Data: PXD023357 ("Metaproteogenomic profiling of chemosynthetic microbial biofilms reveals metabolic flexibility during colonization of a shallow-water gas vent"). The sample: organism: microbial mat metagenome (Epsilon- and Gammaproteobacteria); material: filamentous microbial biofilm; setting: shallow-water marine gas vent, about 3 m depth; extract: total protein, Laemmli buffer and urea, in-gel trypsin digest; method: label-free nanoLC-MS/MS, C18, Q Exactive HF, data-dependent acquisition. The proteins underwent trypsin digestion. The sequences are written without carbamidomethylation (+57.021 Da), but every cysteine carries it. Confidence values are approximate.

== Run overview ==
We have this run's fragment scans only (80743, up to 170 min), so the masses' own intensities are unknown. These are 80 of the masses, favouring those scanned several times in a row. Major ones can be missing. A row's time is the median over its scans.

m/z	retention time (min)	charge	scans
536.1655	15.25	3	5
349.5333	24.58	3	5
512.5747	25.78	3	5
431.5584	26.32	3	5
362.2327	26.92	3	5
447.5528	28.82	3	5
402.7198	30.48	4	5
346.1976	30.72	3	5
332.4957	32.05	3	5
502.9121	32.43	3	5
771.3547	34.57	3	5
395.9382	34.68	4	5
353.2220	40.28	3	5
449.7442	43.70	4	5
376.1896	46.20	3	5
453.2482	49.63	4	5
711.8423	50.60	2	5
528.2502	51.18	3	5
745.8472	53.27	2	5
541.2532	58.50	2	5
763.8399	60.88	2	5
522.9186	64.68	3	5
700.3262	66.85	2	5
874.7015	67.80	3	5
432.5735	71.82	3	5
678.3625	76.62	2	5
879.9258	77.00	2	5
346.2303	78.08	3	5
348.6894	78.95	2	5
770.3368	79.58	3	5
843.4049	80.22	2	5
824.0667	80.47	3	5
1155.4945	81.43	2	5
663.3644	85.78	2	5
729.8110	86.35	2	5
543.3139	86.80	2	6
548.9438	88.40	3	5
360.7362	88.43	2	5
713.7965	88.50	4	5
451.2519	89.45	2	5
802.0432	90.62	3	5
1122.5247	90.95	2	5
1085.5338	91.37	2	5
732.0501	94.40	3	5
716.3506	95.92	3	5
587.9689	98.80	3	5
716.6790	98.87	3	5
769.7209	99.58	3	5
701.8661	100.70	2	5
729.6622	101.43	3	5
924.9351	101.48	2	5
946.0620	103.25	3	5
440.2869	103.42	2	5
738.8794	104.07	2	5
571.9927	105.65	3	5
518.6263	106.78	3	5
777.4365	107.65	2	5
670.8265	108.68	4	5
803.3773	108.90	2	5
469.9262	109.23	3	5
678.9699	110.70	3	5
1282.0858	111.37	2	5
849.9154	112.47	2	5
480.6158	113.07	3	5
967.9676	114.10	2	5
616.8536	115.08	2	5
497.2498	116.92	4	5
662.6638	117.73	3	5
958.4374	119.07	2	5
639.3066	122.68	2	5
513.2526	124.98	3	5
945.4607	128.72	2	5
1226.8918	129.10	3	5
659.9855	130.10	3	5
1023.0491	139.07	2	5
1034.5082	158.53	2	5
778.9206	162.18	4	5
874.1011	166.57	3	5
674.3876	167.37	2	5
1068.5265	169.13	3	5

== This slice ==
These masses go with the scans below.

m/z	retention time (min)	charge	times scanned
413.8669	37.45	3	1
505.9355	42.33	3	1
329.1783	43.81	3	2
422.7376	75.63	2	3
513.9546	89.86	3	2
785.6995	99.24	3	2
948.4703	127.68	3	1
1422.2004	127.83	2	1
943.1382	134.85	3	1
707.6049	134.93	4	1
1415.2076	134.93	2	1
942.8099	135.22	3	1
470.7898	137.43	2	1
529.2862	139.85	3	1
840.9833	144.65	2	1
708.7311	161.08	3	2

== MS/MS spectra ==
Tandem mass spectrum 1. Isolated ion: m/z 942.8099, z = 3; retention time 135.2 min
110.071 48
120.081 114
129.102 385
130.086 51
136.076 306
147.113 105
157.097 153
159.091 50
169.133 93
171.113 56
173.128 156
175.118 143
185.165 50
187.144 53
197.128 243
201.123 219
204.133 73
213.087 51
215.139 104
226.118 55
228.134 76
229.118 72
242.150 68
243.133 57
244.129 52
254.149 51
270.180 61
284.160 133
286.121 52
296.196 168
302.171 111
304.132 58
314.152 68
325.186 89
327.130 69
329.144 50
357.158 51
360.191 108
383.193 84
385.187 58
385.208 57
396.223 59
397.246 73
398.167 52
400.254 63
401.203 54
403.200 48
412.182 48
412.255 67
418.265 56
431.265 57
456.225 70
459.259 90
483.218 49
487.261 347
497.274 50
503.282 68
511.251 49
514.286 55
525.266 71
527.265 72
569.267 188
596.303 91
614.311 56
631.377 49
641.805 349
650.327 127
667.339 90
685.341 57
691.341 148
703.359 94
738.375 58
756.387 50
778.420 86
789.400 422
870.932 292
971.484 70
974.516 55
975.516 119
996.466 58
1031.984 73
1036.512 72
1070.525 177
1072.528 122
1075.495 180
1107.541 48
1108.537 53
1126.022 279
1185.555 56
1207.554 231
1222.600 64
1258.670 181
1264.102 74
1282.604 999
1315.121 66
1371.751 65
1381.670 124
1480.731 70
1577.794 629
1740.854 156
Candidate: GVLNGTAAAMTVYPVVPDYEKYPGTGR
Match confidence: secure, 99%
Explained peaks: 175.118 [y_1 +R]; 487.261 [y_5]; 650.327 [y_6 +Y]; 778.420 [y_7 +K]; 1070.525 [y_9 +YE]; 1185.555 [y_10 +D]; 1282.604 [y_11 +P]; 641.805 [y_11++]; 1381.670 [y_12 +V]; 691.341 [y_12++]; 1480.731 [y_13 +V]; 1577.794 [y_14 +P]; 789.400 [y_14++]; 1740.854 [y_15 +Y]; 870.932 [y_15++]; 1036.512 [y_18++ +MTV]; 1107.541 [y_20++ +AA]; 157.097 [b_2 +GV]; 270.180 [b_3 +L]; 525.266 [b_6-NH3]; 596.303 [b_7-NH3]; 667.339 [b_8-NH3]; 738.375 [b_9-NH3]; 129.102 [a_2]; 169.133 [internal PV-CO]; 173.128 [internal TV-CO]; 197.128 [internal PV]; 201.123 [internal TV]; 213.087 [internal PD]; 226.118 [internal TAA-H2O]; 228.134 [internal LN]; 244.129 [internal TAA]; 286.121 [internal AMT-H2O]; 296.196 [internal PVV]; 304.132 [internal AMT]; 360.191 [internal VYP]; 403.200 [internal AMTV]; 459.259 [internal VYPV]; 136.076 [imm(Y)]

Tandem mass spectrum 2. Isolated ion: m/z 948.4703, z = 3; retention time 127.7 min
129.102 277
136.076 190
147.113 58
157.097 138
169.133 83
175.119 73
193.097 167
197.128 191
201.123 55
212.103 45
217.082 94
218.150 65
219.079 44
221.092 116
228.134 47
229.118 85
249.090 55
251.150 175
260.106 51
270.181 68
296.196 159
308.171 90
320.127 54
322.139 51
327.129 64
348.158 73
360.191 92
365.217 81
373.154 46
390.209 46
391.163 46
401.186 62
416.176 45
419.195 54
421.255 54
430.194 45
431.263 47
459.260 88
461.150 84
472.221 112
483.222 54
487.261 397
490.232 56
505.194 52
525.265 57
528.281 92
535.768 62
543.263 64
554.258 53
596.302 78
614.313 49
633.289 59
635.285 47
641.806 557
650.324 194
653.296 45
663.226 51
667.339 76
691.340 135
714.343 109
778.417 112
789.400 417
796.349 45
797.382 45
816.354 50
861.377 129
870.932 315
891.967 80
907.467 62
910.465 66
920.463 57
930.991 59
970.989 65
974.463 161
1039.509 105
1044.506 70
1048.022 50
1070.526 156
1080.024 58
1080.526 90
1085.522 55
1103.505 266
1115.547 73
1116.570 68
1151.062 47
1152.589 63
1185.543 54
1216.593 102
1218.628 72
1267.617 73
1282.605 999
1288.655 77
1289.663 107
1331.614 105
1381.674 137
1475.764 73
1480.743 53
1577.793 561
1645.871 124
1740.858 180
Against scan 1, this peptide measures about 16.98 Da heavier. Shared peaks include scan 1's y_11++, y_12, y_12++, y_13, y_14, y_14++, y_15 and y_15++.
Candidate: GVLN(deam)GTAAAM(ox)TVYPVVPDYEKYPGTGR
Match confidence: probable, 95%
Explained peaks: 175.119 [y_1 +R]; 390.209 [y_4 +GTG]; 487.261 [y_5 +P]; 650.324 [y_6 +Y]; 778.417 [y_7 +K]; 907.467 [y_8 +E]; 1070.526 [y_9 +Y]; 535.768 [y_9++]; 1185.543 [y_10 +D]; 1282.605 [y_11 +P]; 641.806 [y_11++]; 1381.674 [y_12 +V]; 691.340 [y_12++]; 1480.743 [y_13 +V]; 1577.793 [y_14 +P]; 789.400 [y_14++]; 1740.858 [y_15 +Y]; 870.932 [y_15++]; 920.463 [y_16++ +V]; 970.989 [y_17++ +T]; 1044.506 [y_18++ +M(ox)]; 1080.024 [y_19++ +A]; 1115.547 [y_20++ +A]; 1151.062 [y_21++ +A]; 157.097 [b_2 +GV]; 270.181 [b_3 +L]; 614.313 [b_7]; 1048.022 [y_19-CH4SO++]; 525.265 [b_6-H2O]; 596.302 [b_7-H2O]; 667.339 [b_8-H2O]; 1085.522 [b_12-H2O]; 129.102 [a_2]; 169.133 [internal PV-CO]; 197.128 [internal PV]; 201.123 [internal TV]; 219.079 [internal AM(ox)]; 229.118 [internal LN(deam)]; 249.090 [internal M(ox)T]; 296.196 [internal PVV]; 320.127 [internal AM(ox)T]; 348.158 [internal M(ox)TV]; 360.191 [internal VYP]; 391.163 [internal AAM(ox)T]; 419.195 [internal AM(ox)TV]; 459.260 [internal VYPV]; 505.194 [internal PDYE]; 633.289 [internal PDYEK]; 796.349 [internal PDYEKY]; 136.076 [imm(Y)]; 1080.526 [y_19++ M+1]

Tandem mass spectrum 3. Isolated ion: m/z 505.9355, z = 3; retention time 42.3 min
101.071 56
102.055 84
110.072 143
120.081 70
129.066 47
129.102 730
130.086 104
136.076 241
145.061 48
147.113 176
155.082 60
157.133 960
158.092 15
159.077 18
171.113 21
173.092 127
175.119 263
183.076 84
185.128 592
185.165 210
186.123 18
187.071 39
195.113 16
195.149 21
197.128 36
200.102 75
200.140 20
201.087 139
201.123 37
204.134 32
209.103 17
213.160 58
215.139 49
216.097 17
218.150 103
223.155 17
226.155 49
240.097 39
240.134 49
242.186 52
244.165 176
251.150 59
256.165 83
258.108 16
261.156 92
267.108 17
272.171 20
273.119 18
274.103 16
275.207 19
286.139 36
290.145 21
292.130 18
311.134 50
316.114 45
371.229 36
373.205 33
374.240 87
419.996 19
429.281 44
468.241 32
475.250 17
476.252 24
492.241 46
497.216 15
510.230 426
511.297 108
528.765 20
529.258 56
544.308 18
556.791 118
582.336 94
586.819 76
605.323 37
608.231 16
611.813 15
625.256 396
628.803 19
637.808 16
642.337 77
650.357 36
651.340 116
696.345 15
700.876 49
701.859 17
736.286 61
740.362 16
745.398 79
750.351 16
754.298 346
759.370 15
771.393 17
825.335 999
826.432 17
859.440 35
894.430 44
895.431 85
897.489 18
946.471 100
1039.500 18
Candidate: LKEAQSNYAHLGGK
Match confidence: secure, 99%
Explained peaks: 147.113 [y_1 +K]; 204.134 [y_2 +G]; 261.156 [y_3 +G]; 374.240 [y_4 +L]; 511.297 [y_5 +H]; 582.336 [y_6 +A]; 745.398 [y_7 +Y]; 373.205 [y_7++]; 859.440 [y_8 +N]; 946.471 [y_9 +S]; 637.808 [y_12++ +EAQ]; 701.859 [y_13++ +K]; 468.241 [y_13+++]; 242.186 [b_2 +LK]; 371.229 [b_3 +E]; 771.393 [b_7]; 129.102 [y_1-H2O]; 130.086 [y_1-NH3]; 186.123 [y_2-H2O]; 528.765 [y_10-H2O++]; 529.258 [y_10-NH3++]; 628.803 [y_12-H2O++]; 101.071 [imm(Q)]; 102.055 [imm(E)]; 110.072 [imm(H)]; 136.076 [imm(Y)]

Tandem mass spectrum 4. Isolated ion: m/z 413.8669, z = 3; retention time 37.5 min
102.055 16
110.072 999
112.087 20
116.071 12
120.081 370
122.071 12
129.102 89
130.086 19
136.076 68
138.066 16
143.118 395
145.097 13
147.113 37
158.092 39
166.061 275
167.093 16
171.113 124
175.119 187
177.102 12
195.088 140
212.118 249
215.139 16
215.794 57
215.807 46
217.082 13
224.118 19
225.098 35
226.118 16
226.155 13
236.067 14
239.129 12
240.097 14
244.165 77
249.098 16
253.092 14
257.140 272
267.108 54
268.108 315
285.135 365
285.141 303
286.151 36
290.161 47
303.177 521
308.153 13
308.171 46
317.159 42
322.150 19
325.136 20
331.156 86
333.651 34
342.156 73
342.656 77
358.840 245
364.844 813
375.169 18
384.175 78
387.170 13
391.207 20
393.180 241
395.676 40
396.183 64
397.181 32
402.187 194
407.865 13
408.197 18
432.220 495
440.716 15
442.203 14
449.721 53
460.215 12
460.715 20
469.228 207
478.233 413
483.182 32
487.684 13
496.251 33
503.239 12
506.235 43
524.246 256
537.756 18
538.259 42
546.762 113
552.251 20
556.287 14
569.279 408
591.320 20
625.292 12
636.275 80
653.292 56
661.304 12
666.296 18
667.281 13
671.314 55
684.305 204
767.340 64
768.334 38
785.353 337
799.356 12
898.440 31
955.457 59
Candidate: FHGLTDHEQR
Match confidence: secure, 99%
Explained peaks: 175.119 [y_1 +R]; 303.177 [y_2 +Q]; 432.220 [y_3 +E]; 569.279 [y_4 +H]; 285.141 [y_4++]; 684.305 [y_5 +D]; 342.656 [y_5++]; 785.353 [y_6 +T]; 393.180 [y_6++]; 898.440 [y_7 +L]; 449.721 [y_7++]; 955.457 [y_8 +G]; 478.233 [y_8++]; 546.762 [y_9++ +H]; 364.844 [y_9+++]; 285.135 [b_2 +FH]; 342.156 [b_3 +G]; 556.287 [b_5 +LT]; 671.314 [b_6 +D]; 158.092 [y_1-NH3]; 286.151 [y_2-NH3]; 552.251 [y_4-NH3]; 666.296 [y_5-H2O]; 667.281 [y_5-NH3]; 333.651 [y_5-H2O++]; 767.340 [y_6-H2O]; 768.334 [y_6-NH3]; 384.175 [y_6-H2O++]; 440.716 [y_7-H2O++]; 469.228 [y_8-H2O++]; 537.756 [y_9-H2O++]; 257.140 [a_2]; 407.865 [prec-H2O+++]; 143.118 [internal GL-CO]; 167.093 [internal HG-CO]; 171.113 [internal GL]; 195.088 [internal HG]; 215.139 [internal LT]; 217.082 [internal TD]; 225.098 [internal DH-CO]; 249.098 [internal HE-H2O]; 253.092 [internal DH]; 267.108 [internal HE]; 308.171 [internal HGL]; 483.182 [internal TDHE]; 102.055 [imm(E)]; 110.072 [imm(H)]; 112.087 [imm(R-NH3)]; 120.081 [imm(F)]; 408.197 [prec-H2O+++ M+1]

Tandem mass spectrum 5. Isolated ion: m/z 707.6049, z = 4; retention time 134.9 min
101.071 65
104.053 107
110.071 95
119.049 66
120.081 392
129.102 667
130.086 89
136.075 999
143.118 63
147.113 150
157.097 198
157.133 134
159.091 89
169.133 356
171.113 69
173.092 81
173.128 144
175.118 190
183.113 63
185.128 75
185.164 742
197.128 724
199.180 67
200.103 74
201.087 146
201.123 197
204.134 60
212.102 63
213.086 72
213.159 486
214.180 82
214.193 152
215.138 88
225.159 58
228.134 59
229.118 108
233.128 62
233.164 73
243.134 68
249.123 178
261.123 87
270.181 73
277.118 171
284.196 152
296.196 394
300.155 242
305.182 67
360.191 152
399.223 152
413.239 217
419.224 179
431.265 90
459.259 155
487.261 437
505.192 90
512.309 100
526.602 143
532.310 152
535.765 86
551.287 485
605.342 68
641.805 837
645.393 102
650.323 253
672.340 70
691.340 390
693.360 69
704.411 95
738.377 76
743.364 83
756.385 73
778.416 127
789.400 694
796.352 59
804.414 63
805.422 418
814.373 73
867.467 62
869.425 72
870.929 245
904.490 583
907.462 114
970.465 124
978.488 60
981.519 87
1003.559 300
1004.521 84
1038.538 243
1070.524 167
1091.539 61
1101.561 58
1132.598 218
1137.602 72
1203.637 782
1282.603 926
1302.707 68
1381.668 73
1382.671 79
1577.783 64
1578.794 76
Relative to scan 1, the neutral mass is about 0.98 Da heavier. Shared peaks include that scan's y_9, y_11, y_11++, y_12, y_12++, y_14, y_14++ and y_15++.
Candidate: GVLN(deam)GTAAAMTVYPVVPDYEKYPGTGR
Match confidence: probable, 90%
Explained peaks: 175.118 [y_1 +R]; 487.261 [y_5]; 650.323 [y_6 +Y]; 778.416 [y_7 +K]; 907.462 [y_8 +E]; 1070.524 [y_9 +Y]; 535.765 [y_9++]; 1282.603 [y_11 +PD]; 641.805 [y_11++]; 1381.668 [y_12 +V]; 691.340 [y_12++]; 1577.783 [y_14 +PV]; 789.400 [y_14++]; 526.602 [y_14+++]; 870.929 [y_15++ +Y]; 157.097 [b_2 +GV]; 270.181 [b_3 +L]; 756.385 [b_9]; 738.377 [b_9-H2O]; 970.465 [b_11-H2O]; 129.102 [a_2]; 296.196 [internal PVV]; 360.191 [internal VYP]; 459.259 [internal VYPV]; 505.192 [internal PDYE]; 796.352 [internal PDYEKY]; 104.053 [imm(M)]; 136.075 [imm(Y)]; 1382.671 [y_12 M+1]; 1578.794 [y_14 M+1]

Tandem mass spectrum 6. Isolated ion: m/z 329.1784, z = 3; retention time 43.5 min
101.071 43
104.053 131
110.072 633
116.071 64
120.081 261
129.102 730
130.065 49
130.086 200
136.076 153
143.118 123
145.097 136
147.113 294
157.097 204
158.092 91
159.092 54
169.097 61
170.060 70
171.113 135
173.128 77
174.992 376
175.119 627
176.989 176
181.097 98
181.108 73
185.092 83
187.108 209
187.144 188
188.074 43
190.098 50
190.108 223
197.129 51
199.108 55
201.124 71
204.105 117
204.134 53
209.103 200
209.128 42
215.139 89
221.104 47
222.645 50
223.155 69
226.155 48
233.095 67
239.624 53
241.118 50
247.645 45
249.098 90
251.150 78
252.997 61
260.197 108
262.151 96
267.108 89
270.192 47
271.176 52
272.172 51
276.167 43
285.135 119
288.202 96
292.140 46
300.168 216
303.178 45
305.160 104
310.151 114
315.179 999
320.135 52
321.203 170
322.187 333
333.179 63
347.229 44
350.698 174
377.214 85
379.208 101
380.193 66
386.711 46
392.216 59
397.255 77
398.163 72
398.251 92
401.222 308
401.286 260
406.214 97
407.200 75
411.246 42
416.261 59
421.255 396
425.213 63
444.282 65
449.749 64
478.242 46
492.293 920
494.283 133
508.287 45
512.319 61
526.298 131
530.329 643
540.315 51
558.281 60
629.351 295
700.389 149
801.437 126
Candidate: SPTAHAVFR
Match confidence: secure, 99%
Explained peaks: 175.119 [y_1 +R]; 322.187 [y_2 +F]; 421.255 [y_3 +V]; 492.293 [y_4 +A]; 629.351 [y_5 +H]; 315.179 [y_5++]; 700.389 [y_6 +A]; 350.698 [y_6++]; 801.437 [y_7 +T]; 401.222 [y_7++]; 449.749 [y_8++ +P]; 300.168 [y_8+++]; 185.092 [b_2 +SP]; 158.092 [y_1-NH3]; 305.160 [y_2-NH3]; 392.216 [y_7-H2O++]; 157.097 [a_2]; 143.118 [internal AV-CO]; 171.113 [internal AV]; 181.097 [internal PT-H2O]; 181.108 [internal AH-CO]; 199.108 [internal PT]; 209.103 [internal AH]; 292.140 [internal TAH-H2O]; 310.151 [internal TAH]; 379.208 [internal AHAV]; 407.200 [internal PTAH]; 478.242 [internal PTAHA]; 110.072 [imm(H)]; 120.081 [imm(F)]

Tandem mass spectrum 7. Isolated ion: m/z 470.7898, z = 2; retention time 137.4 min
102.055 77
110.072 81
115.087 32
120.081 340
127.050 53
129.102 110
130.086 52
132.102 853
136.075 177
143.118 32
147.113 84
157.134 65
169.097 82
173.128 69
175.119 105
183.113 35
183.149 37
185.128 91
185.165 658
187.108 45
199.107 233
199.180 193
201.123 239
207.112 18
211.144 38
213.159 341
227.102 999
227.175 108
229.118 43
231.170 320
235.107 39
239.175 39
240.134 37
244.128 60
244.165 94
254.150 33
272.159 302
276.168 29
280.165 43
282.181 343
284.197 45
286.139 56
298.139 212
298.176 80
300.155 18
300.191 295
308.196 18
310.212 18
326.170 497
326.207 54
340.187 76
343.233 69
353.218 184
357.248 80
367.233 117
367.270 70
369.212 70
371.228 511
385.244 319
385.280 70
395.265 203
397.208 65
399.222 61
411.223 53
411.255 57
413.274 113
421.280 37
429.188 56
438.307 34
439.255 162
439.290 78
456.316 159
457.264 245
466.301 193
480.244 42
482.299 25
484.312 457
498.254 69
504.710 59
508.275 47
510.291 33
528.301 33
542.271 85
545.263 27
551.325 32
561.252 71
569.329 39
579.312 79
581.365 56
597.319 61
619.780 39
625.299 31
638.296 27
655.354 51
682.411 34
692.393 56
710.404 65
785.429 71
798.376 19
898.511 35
Candidate: IVSLAPEVL
Match confidence: probable, 90%
Explained peaks: 132.102 [y_1 +L]; 231.170 [y_2 +V]; 457.264 [y_4 +PE]; 528.301 [y_5 +A]; 213.159 [b_2 +IV]; 300.191 [b_3 +S]; 413.274 [b_4 +L]; 484.312 [b_5 +A]; 581.365 [b_6 +P]; 710.404 [b_7 +E]; 439.255 [y_4-H2O]; 510.291 [y_5-H2O]; 282.181 [b_3-H2O]; 395.265 [b_4-H2O]; 466.301 [b_5-H2O]; 692.393 [b_7-H2O]; 185.165 [a_2]; 385.280 [a_4]; 456.316 [a_5]; 682.411 [a_7]; 254.150 [internal SLA-H2O]; 272.159 [internal SLA]; 298.139 [internal APE]; 326.170 [internal PEV]; 369.212 [internal SLAP]; 371.228 [internal VSLA]; 397.208 [internal APEV]; 411.223 [internal LAPE]; 102.055 [imm(E)]

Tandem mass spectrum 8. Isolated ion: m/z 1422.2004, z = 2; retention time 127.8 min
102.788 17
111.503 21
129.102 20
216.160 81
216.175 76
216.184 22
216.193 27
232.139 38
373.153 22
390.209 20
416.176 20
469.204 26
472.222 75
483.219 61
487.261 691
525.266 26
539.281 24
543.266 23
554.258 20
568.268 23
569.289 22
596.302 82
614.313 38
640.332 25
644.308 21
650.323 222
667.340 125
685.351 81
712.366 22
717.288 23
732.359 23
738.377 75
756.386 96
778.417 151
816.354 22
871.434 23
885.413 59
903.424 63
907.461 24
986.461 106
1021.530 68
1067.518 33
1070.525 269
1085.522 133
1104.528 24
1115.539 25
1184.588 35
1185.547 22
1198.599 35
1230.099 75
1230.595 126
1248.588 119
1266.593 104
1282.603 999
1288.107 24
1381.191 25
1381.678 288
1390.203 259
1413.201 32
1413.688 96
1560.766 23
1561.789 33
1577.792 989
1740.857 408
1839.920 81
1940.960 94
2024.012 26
Same neutral mass as scan 2, in a different charge state and at about the same time. Shared peaks include that scan's y_8, y_9, y_10, y_11, y_12, y_14, y_15 and y_20++.
Candidate: GVLN(deam)GTAAAM(ox)TVYPVVPDYEKYPGTGR
Match confidence: probable, 90%
Explained peaks: 232.139 [y_2 +GR]; 390.209 [y_4 +GT]; 487.261 [y_5 +P]; 650.323 [y_6 +Y]; 778.417 [y_7 +K]; 907.461 [y_8 +E]; 1070.525 [y_9 +Y]; 1185.547 [y_10 +D]; 1282.603 [y_11 +P]; 1381.678 [y_12 +V]; 1577.792 [y_14 +PV]; 1740.857 [y_15 +Y]; 1839.920 [y_16 +V]; 1940.960 [y_17 +T]; 1115.539 [y_20++ +AAM(ox)]; 1230.099 [y_23++ +GTA]; 614.313 [b_7]; 685.351 [b_8 +A]; 756.386 [b_9 +A]; 903.424 [b_10 +M(ox)]; 1266.593 [b_13 +TVY]; 1561.789 [b_16 +PVV]; 732.359 [y_13-NH3++]; 1560.766 [y_14-NH3]; 2024.012 [y_18-CH4SO]; 525.266 [b_6-H2O]; 596.302 [b_7-H2O]; 667.340 [b_8-H2O]; 738.377 [b_9-H2O]; 885.413 [b_10-H2O]; 986.461 [b_11-H2O]; 1085.522 [b_12-H2O]; 1248.588 [b_13-H2O]; 129.102 [a_2]; 1390.203 [prec-CH4SO++]; 1413.201 [prec-H2O++]; 1413.688 [prec-NH3++]; 1230.595 [y_23++ M+1]

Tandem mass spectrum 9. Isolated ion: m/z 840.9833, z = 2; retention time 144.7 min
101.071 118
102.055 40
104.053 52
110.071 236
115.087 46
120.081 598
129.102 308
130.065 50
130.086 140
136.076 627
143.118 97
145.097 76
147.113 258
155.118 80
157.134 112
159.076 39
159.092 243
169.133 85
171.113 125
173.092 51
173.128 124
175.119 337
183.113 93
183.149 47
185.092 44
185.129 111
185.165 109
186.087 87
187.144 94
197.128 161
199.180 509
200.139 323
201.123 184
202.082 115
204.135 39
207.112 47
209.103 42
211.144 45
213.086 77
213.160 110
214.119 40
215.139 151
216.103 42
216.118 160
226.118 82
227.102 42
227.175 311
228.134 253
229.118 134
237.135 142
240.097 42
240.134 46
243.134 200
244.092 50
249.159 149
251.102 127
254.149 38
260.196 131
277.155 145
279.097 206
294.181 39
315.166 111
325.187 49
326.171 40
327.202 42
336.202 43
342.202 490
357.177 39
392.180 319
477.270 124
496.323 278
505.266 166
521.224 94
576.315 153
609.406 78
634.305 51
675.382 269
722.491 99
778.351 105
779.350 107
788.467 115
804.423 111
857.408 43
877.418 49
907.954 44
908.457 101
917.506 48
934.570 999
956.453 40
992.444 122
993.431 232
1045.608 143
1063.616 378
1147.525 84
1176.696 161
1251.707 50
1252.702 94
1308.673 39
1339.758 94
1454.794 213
Candidate: LLDYLEPDLIHVLK
Match confidence: secure, 99%
Explained peaks: 147.113 [y_1 +K]; 260.196 [y_2 +L]; 496.323 [y_4 +HV]; 609.406 [y_5 +I]; 722.491 [y_6 +L]; 934.570 [y_8 +PD]; 1063.616 [y_9 +E]; 1176.696 [y_10 +L]; 1339.758 [y_11 +Y]; 1454.794 [y_12 +D]; 227.175 [b_2 +LL]; 342.202 [b_3 +D]; 505.266 [b_4 +Y]; 129.102 [y_1-H2O]; 130.086 [y_1-NH3]; 1045.608 [y_9-H2O]; 199.180 [a_2]; 477.270 [a_4]; 326.171 [internal PDL]; 392.180 [internal LDY]; 521.224 [internal DYLE]; 576.315 [internal PDLIH]; 675.382 [internal PDLIHV]; 102.055 [imm(E)]; 110.071 [imm(H)]; 136.076 [imm(Y)]

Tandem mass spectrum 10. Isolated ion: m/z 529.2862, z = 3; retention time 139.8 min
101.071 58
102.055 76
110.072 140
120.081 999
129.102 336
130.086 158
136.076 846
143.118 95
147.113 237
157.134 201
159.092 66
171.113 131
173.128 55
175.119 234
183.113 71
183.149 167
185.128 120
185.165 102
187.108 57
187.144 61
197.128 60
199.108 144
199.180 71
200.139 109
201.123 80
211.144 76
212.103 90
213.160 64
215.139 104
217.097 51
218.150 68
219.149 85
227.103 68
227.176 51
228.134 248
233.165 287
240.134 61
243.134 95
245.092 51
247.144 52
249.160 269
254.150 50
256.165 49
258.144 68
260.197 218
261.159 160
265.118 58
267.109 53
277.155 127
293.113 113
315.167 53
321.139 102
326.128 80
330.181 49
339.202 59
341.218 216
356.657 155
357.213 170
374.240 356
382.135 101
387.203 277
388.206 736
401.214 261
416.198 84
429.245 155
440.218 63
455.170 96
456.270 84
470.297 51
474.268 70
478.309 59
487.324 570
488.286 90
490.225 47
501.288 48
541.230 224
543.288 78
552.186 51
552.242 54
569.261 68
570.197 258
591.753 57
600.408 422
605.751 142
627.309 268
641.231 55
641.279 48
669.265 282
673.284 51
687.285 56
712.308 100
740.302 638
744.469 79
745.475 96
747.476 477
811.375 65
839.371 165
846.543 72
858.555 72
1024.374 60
Candidate: GMHEDVAVFIINLK
Match confidence: secure, 99%
Explained peaks: 147.113 [y_1 +K]; 260.197 [y_2 +L]; 374.240 [y_3 +N]; 487.324 [y_4 +I]; 600.408 [y_5 +I]; 747.476 [y_6 +F]; 846.543 [y_7 +V]; 326.128 [b_3 +GMH]; 455.170 [b_4 +E]; 570.197 [b_5 +D]; 669.265 [b_6 +V]; 740.302 [b_7 +A]; 839.371 [b_8 +V]; 129.102 [y_1-H2O]; 130.086 [y_1-NH3]; 357.213 [y_3-NH3]; 470.297 [y_4-NH3]; 552.186 [b_5-H2O]; 712.308 [a_7]; 811.375 [a_8]; 341.218 [internal IIN]; 382.135 [internal HED]; 488.286 [internal FIIN]; 102.055 [imm(E)]; 110.072 [imm(H)]; 120.081 [imm(F)]

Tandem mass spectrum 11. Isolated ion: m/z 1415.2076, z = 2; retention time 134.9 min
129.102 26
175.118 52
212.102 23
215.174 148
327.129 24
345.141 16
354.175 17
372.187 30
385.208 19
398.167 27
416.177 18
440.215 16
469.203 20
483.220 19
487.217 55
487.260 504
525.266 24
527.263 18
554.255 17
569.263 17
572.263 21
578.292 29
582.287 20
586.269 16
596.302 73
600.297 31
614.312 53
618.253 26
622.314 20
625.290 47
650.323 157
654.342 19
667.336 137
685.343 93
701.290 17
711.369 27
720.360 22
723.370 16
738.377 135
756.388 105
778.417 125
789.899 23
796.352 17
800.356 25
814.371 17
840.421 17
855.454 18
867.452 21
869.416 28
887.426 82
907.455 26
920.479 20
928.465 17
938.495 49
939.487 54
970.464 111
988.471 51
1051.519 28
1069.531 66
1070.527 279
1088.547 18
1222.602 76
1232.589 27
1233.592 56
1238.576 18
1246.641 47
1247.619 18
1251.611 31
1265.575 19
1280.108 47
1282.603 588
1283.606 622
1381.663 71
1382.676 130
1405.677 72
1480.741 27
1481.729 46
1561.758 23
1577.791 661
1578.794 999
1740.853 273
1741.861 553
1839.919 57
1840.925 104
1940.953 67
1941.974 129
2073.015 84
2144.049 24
Candidate: GVLN(deam)GTAAAMTVYPVVPDYEKYPGTGR as its M+2 isotope
Match confidence: probable, 90%
Explained peaks: 175.118 [y_1 +R]; 487.260 [y_5]; 650.323 [y_6 +Y]; 778.417 [y_7 +K]; 907.455 [y_8 +E]; 1070.527 [y_9 +Y]; 1282.603 [y_11 +PD]; 1381.663 [y_12 +V]; 1480.741 [y_13 +V]; 1577.791 [y_14 +P]; 1740.853 [y_15 +Y]; 1839.919 [y_16 +V]; 1940.953 [y_17 +T]; 385.208 [b_4]; 614.312 [b_7 +GTA]; 685.343 [b_8 +A]; 756.388 [b_9 +A]; 887.426 [b_10 +M]; 988.471 [b_11 +T]; 1265.575 [y_11-NH3]; 525.266 [b_6-H2O]; 596.302 [b_7-H2O]; 667.336 [b_8-H2O]; 738.377 [b_9-H2O]; 869.416 [b_10-H2O]; 970.464 [b_11-H2O]; 1069.531 [b_12-H2O]; 1232.589 [b_13-H2O]; 129.102 [a_2]; 1405.677 [prec-NH3++]; 345.141 [internal N(deam)GTA]; 796.352 [internal PDYEKY]; 1233.592 [b_13-H2O M+1]; 1283.606 [y_11 M+1]; 1382.676 [y_12 M+1]; 1578.794 [y_14 M+1]; 1741.861 [y_15 M+1]; 1840.925 [y_16 M+1]

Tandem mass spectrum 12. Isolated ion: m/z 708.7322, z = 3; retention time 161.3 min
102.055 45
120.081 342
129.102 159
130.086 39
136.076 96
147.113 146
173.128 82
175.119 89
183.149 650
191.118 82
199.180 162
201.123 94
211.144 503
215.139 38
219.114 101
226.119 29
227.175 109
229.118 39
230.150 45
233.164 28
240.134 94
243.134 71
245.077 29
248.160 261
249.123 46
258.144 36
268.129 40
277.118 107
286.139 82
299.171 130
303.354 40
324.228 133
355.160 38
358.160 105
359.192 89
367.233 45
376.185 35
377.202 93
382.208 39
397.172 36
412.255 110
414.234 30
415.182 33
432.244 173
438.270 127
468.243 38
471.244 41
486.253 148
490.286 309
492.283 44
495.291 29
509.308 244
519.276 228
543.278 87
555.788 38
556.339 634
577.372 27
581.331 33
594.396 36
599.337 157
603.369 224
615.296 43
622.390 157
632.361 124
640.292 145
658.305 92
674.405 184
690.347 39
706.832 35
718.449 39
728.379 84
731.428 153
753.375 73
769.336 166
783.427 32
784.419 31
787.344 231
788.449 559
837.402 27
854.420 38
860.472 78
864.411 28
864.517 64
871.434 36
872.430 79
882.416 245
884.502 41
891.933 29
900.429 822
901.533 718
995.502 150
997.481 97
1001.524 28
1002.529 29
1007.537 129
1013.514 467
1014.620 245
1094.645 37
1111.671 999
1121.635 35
Candidate: EGVEKDELIPLLNAILETK
Match confidence: secure, 99%
Explained peaks: 147.113 [y_1 +K]; 248.160 [y_2 +T]; 377.202 [y_3 +E]; 490.286 [y_4 +L]; 603.369 [y_5 +I]; 674.405 [y_6 +A]; 788.449 [y_7 +N]; 901.533 [y_8 +L]; 1014.620 [y_9 +L]; 1111.671 [y_10 +P]; 556.339 [y_10++]; 286.139 [b_3 +EGV]; 415.182 [b_4 +E]; 543.278 [b_5 +K]; 658.305 [b_6 +D]; 787.344 [b_7 +E]; 900.429 [b_8 +L]; 1013.514 [b_9 +I]; 555.788 [b_10++ +P]; 129.102 [y_1-H2O]; 130.086 [y_1-NH3]; 230.150 [y_2-H2O]; 359.192 [y_3-H2O]; 884.502 [y_8-NH3]; 1094.645 [y_10-NH3]; 268.129 [b_3-H2O]; 397.172 [b_4-H2O]; 640.292 [b_6-H2O]; 769.336 [b_7-H2O]; 882.416 [b_8-H2O]; 995.502 [b_9-H2O]; 102.055 [a_1]; 258.144 [a_3]; 872.430 [a_8]; 183.149 [internal IP-CO]; 199.180 [internal LI-CO]; 201.123 [internal VE-CO]; 211.144 [internal IP]; 215.139 [internal EL-CO]; 227.175 [internal LI]; 229.118 [internal VE]; 243.134 [internal EL]; 245.077 [internal DE]; 299.171 [internal LNA]; 324.228 [internal LIP]; 358.160 [internal DEL]; 412.255 [internal LLNA]; 414.234 [internal GVEK]; 438.270 [internal PLLN]; 471.244 [internal DELI]; 486.253 [internal KDEL]; 509.308 [internal PLLNA]; 622.390 [internal PLLNAI]

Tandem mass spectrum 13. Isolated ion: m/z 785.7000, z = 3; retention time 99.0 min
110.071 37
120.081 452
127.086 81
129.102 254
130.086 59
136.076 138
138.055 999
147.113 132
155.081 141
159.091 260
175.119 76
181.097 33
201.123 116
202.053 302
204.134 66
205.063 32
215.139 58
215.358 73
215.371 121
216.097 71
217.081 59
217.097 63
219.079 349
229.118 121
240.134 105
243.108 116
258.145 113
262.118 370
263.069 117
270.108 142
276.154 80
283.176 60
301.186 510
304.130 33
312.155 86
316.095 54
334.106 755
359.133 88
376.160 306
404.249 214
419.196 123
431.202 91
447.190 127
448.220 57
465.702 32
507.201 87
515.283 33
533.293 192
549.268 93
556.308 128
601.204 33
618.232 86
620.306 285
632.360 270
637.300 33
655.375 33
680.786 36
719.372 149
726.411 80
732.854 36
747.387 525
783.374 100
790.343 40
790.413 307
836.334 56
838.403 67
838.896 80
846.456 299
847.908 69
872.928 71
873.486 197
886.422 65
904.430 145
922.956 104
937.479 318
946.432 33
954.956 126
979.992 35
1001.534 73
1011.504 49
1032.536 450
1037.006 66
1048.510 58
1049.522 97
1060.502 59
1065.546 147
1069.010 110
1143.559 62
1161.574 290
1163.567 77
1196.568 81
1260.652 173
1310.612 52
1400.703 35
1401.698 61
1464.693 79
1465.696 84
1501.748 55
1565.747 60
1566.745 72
Candidate: AMELTNQTGM(ox)VEWVDVEKEK as its M+2 isotope
Match confidence: probable, 90%
Explained peaks: 147.113 [y_1 +K]; 276.154 [y_2 +E]; 404.249 [y_3 +K]; 533.293 [y_4 +E]; 632.360 [y_5 +V]; 747.387 [y_6 +D]; 846.456 [y_7 +V]; 1032.536 [y_8 +W]; 1161.574 [y_9 +E]; 1260.652 [y_10 +V]; 1464.693 [y_12 +GM(ox)]; 732.854 [y_12++]; 1565.747 [y_13 +T]; 783.374 [y_13++]; 904.430 [y_15++ +NQ]; 954.956 [y_16++ +T]; 1011.504 [y_17++ +L]; 946.432 [b_9]; 129.102 [y_1-H2O]; 130.086 [y_1-NH3]; 258.145 [y_2-H2O]; 515.283 [y_4-H2O]; 1143.559 [y_9-H2O]; 1400.703 [y_12-CH4SO]; 1501.748 [y_13-CH4SO]; 838.403 [y_14-H2O++]; 838.896 [y_14-NH3++]; 922.956 [y_16-CH4SO++]; 304.130 [a_3]; 159.091 [imm(W)]; 1401.698 [y_12-CH4SO M+1]; 1465.696 [y_12 M+1]; 1566.745 [y_13 M+1]

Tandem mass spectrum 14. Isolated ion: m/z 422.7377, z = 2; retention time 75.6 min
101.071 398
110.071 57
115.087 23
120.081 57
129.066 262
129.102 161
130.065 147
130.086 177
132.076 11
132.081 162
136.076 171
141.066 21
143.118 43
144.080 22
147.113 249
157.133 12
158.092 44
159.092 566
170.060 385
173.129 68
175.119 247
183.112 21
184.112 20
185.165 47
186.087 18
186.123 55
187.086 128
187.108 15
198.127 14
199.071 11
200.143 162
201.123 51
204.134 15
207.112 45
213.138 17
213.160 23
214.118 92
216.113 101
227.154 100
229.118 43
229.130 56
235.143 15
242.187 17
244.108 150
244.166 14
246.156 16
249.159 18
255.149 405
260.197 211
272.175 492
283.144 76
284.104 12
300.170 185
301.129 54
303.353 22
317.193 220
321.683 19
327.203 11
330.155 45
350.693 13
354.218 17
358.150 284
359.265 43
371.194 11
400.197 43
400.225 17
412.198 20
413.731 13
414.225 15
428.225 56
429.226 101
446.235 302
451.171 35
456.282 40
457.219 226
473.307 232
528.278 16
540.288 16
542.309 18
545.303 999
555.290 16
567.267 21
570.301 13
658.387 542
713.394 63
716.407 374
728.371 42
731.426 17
Candidate: none found

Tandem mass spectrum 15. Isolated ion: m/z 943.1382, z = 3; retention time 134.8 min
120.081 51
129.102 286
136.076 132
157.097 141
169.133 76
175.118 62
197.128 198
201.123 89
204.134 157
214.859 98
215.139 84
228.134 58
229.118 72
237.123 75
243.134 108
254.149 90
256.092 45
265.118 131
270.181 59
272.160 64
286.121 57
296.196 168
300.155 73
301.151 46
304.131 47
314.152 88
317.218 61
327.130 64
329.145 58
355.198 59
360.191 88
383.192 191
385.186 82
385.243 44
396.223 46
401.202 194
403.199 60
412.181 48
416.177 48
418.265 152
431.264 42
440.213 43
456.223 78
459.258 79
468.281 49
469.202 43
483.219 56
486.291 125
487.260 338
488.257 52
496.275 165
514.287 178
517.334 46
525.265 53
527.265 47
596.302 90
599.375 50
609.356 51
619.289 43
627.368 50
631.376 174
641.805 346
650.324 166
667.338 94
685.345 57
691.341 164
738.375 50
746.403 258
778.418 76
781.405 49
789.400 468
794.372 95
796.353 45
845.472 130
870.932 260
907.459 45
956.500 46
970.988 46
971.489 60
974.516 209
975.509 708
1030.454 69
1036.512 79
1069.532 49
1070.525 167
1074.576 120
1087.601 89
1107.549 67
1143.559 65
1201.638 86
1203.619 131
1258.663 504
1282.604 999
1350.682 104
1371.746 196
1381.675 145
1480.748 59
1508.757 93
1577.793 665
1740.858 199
The same neutral mass as scan 5, in a different charge state and at about the same time. The peaks in common include that scan's y_9, y_11, y_11++, y_12, y_12++, y_14, y_14++ and y_15++.
Candidate: GVLN(deam)GTAAAMTVYPVVPDYEKYPGTGR
Match confidence: probable, 90%
Explained peaks: 175.118 [y_1 +R]; 487.260 [y_5]; 650.324 [y_6 +Y]; 778.418 [y_7 +K]; 907.459 [y_8 +E]; 1070.525 [y_9 +Y]; 1282.604 [y_11 +PD]; 641.805 [y_11++]; 1381.675 [y_12 +V]; 691.341 [y_12++]; 1480.748 [y_13 +V]; 1577.793 [y_14 +P]; 789.400 [y_14++]; 1740.858 [y_15 +Y]; 870.932 [y_15++]; 970.988 [y_17++ +TV]; 1036.512 [y_18++ +M]; 1107.549 [y_20++ +AA]; 157.097 [b_2 +GV]; 270.181 [b_3 +L]; 685.345 [b_8]; 525.265 [b_6-H2O]; 596.302 [b_7-H2O]; 667.338 [b_8-H2O]; 738.375 [b_9-H2O]; 1069.532 [b_12-H2O]; 129.102 [a_2]; 169.133 [internal PV-CO]; 197.128 [internal PV]; 201.123 [internal TV]; 229.118 [internal LN(deam)]; 286.121 [internal AMT-H2O]; 296.196 [internal PVV]; 301.151 [internal GTAA]; 304.131 [internal AMT]; 360.191 [internal VYP]; 403.199 [internal AMTV]; 459.258 [internal VYPV]; 796.353 [internal PDYEKY]; 136.076 [imm(Y)]; 971.489 [y_17++ M+1]

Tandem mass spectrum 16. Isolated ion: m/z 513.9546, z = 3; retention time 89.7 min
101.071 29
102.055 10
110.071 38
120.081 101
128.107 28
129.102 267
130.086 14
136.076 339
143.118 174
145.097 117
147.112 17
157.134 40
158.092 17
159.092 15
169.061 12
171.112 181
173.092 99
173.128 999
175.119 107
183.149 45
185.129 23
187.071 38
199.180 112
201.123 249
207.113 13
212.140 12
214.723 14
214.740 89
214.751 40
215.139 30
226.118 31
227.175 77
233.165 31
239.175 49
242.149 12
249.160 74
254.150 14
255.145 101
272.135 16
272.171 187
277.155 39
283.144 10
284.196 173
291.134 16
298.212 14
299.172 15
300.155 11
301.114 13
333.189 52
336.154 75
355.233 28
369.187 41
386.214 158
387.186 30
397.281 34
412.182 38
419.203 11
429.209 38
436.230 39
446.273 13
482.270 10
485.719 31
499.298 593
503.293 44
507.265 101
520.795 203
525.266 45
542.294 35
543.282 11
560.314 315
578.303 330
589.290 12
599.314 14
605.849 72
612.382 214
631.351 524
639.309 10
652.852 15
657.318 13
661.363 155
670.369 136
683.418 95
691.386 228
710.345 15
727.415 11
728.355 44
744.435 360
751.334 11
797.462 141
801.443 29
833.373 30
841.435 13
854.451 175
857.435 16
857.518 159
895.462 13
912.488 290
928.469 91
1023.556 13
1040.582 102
Candidate: SLEGIKDNAILNPR
Match confidence: secure, 99%
Explained peaks: 175.119 [y_1 +R]; 272.171 [y_2 +P]; 386.214 [y_3 +N]; 499.298 [y_4 +L]; 612.382 [y_5 +I]; 683.418 [y_6 +A]; 797.462 [y_7 +N]; 912.488 [y_8 +D]; 1040.582 [y_9 +K]; 520.795 [y_9++]; 605.849 [y_11++ +GI]; 670.369 [y_12++ +E]; 201.123 [b_2 +SL]; 387.186 [b_4 +EG]; 857.435 [b_8]; 928.469 [b_9 +A]; 158.092 [y_1-NH3]; 255.145 [y_2-NH3]; 369.187 [y_3-NH3]; 895.462 [y_8-NH3]; 661.363 [y_12-H2O++]; 173.128 [a_2]; 143.118 [internal GI-CO]; 157.134 [internal AI-CO]; 169.061 [internal EG-H2O]; 171.112 [internal GI]; 185.129 [internal AI]; 187.071 [internal EG]; 199.180 [internal IL-CO]; 227.175 [internal IL]; 298.212 [internal AIL]; 299.172 [internal NAI]; 300.155 [internal LEG]; 301.114 [internal DNA]; 429.209 [internal KDNA]; 102.055 [imm(E)]

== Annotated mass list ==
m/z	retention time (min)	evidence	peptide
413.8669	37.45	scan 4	FHGLTDHEQR
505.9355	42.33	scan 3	LKEAQSNYAHLGGK
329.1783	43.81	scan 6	SPTAHAVFR
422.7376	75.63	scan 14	unknown
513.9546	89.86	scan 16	SLEGIKDNAILNPR
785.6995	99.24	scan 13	AMELTNQTGM(ox)VEWVDVEKEK as its M+2 isotope
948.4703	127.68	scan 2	GVLN(deam)GTAAAM(ox)TVYPVVPDYEKYPGTGR
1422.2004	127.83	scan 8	GVLN(deam)GTAAAM(ox)TVYPVVPDYEKYPGTGR
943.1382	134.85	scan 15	GVLN(deam)GTAAAMTVYPVVPDYEKYPGTGR
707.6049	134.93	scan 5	GVLN(deam)GTAAAMTVYPVVPDYEKYPGTGR
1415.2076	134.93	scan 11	GVLN(deam)GTAAAMTVYPVVPDYEKYPGTGR as its M+2 isotope
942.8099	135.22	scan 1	GVLNGTAAAMTVYPVVPDYEKYPGTGR
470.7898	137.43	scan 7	IVSLAPEVL
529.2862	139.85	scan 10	GMHEDVAVFIINLK
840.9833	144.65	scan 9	LLDYLEPDLIHVLK
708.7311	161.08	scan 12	EGVEKDELIPLLNAILETK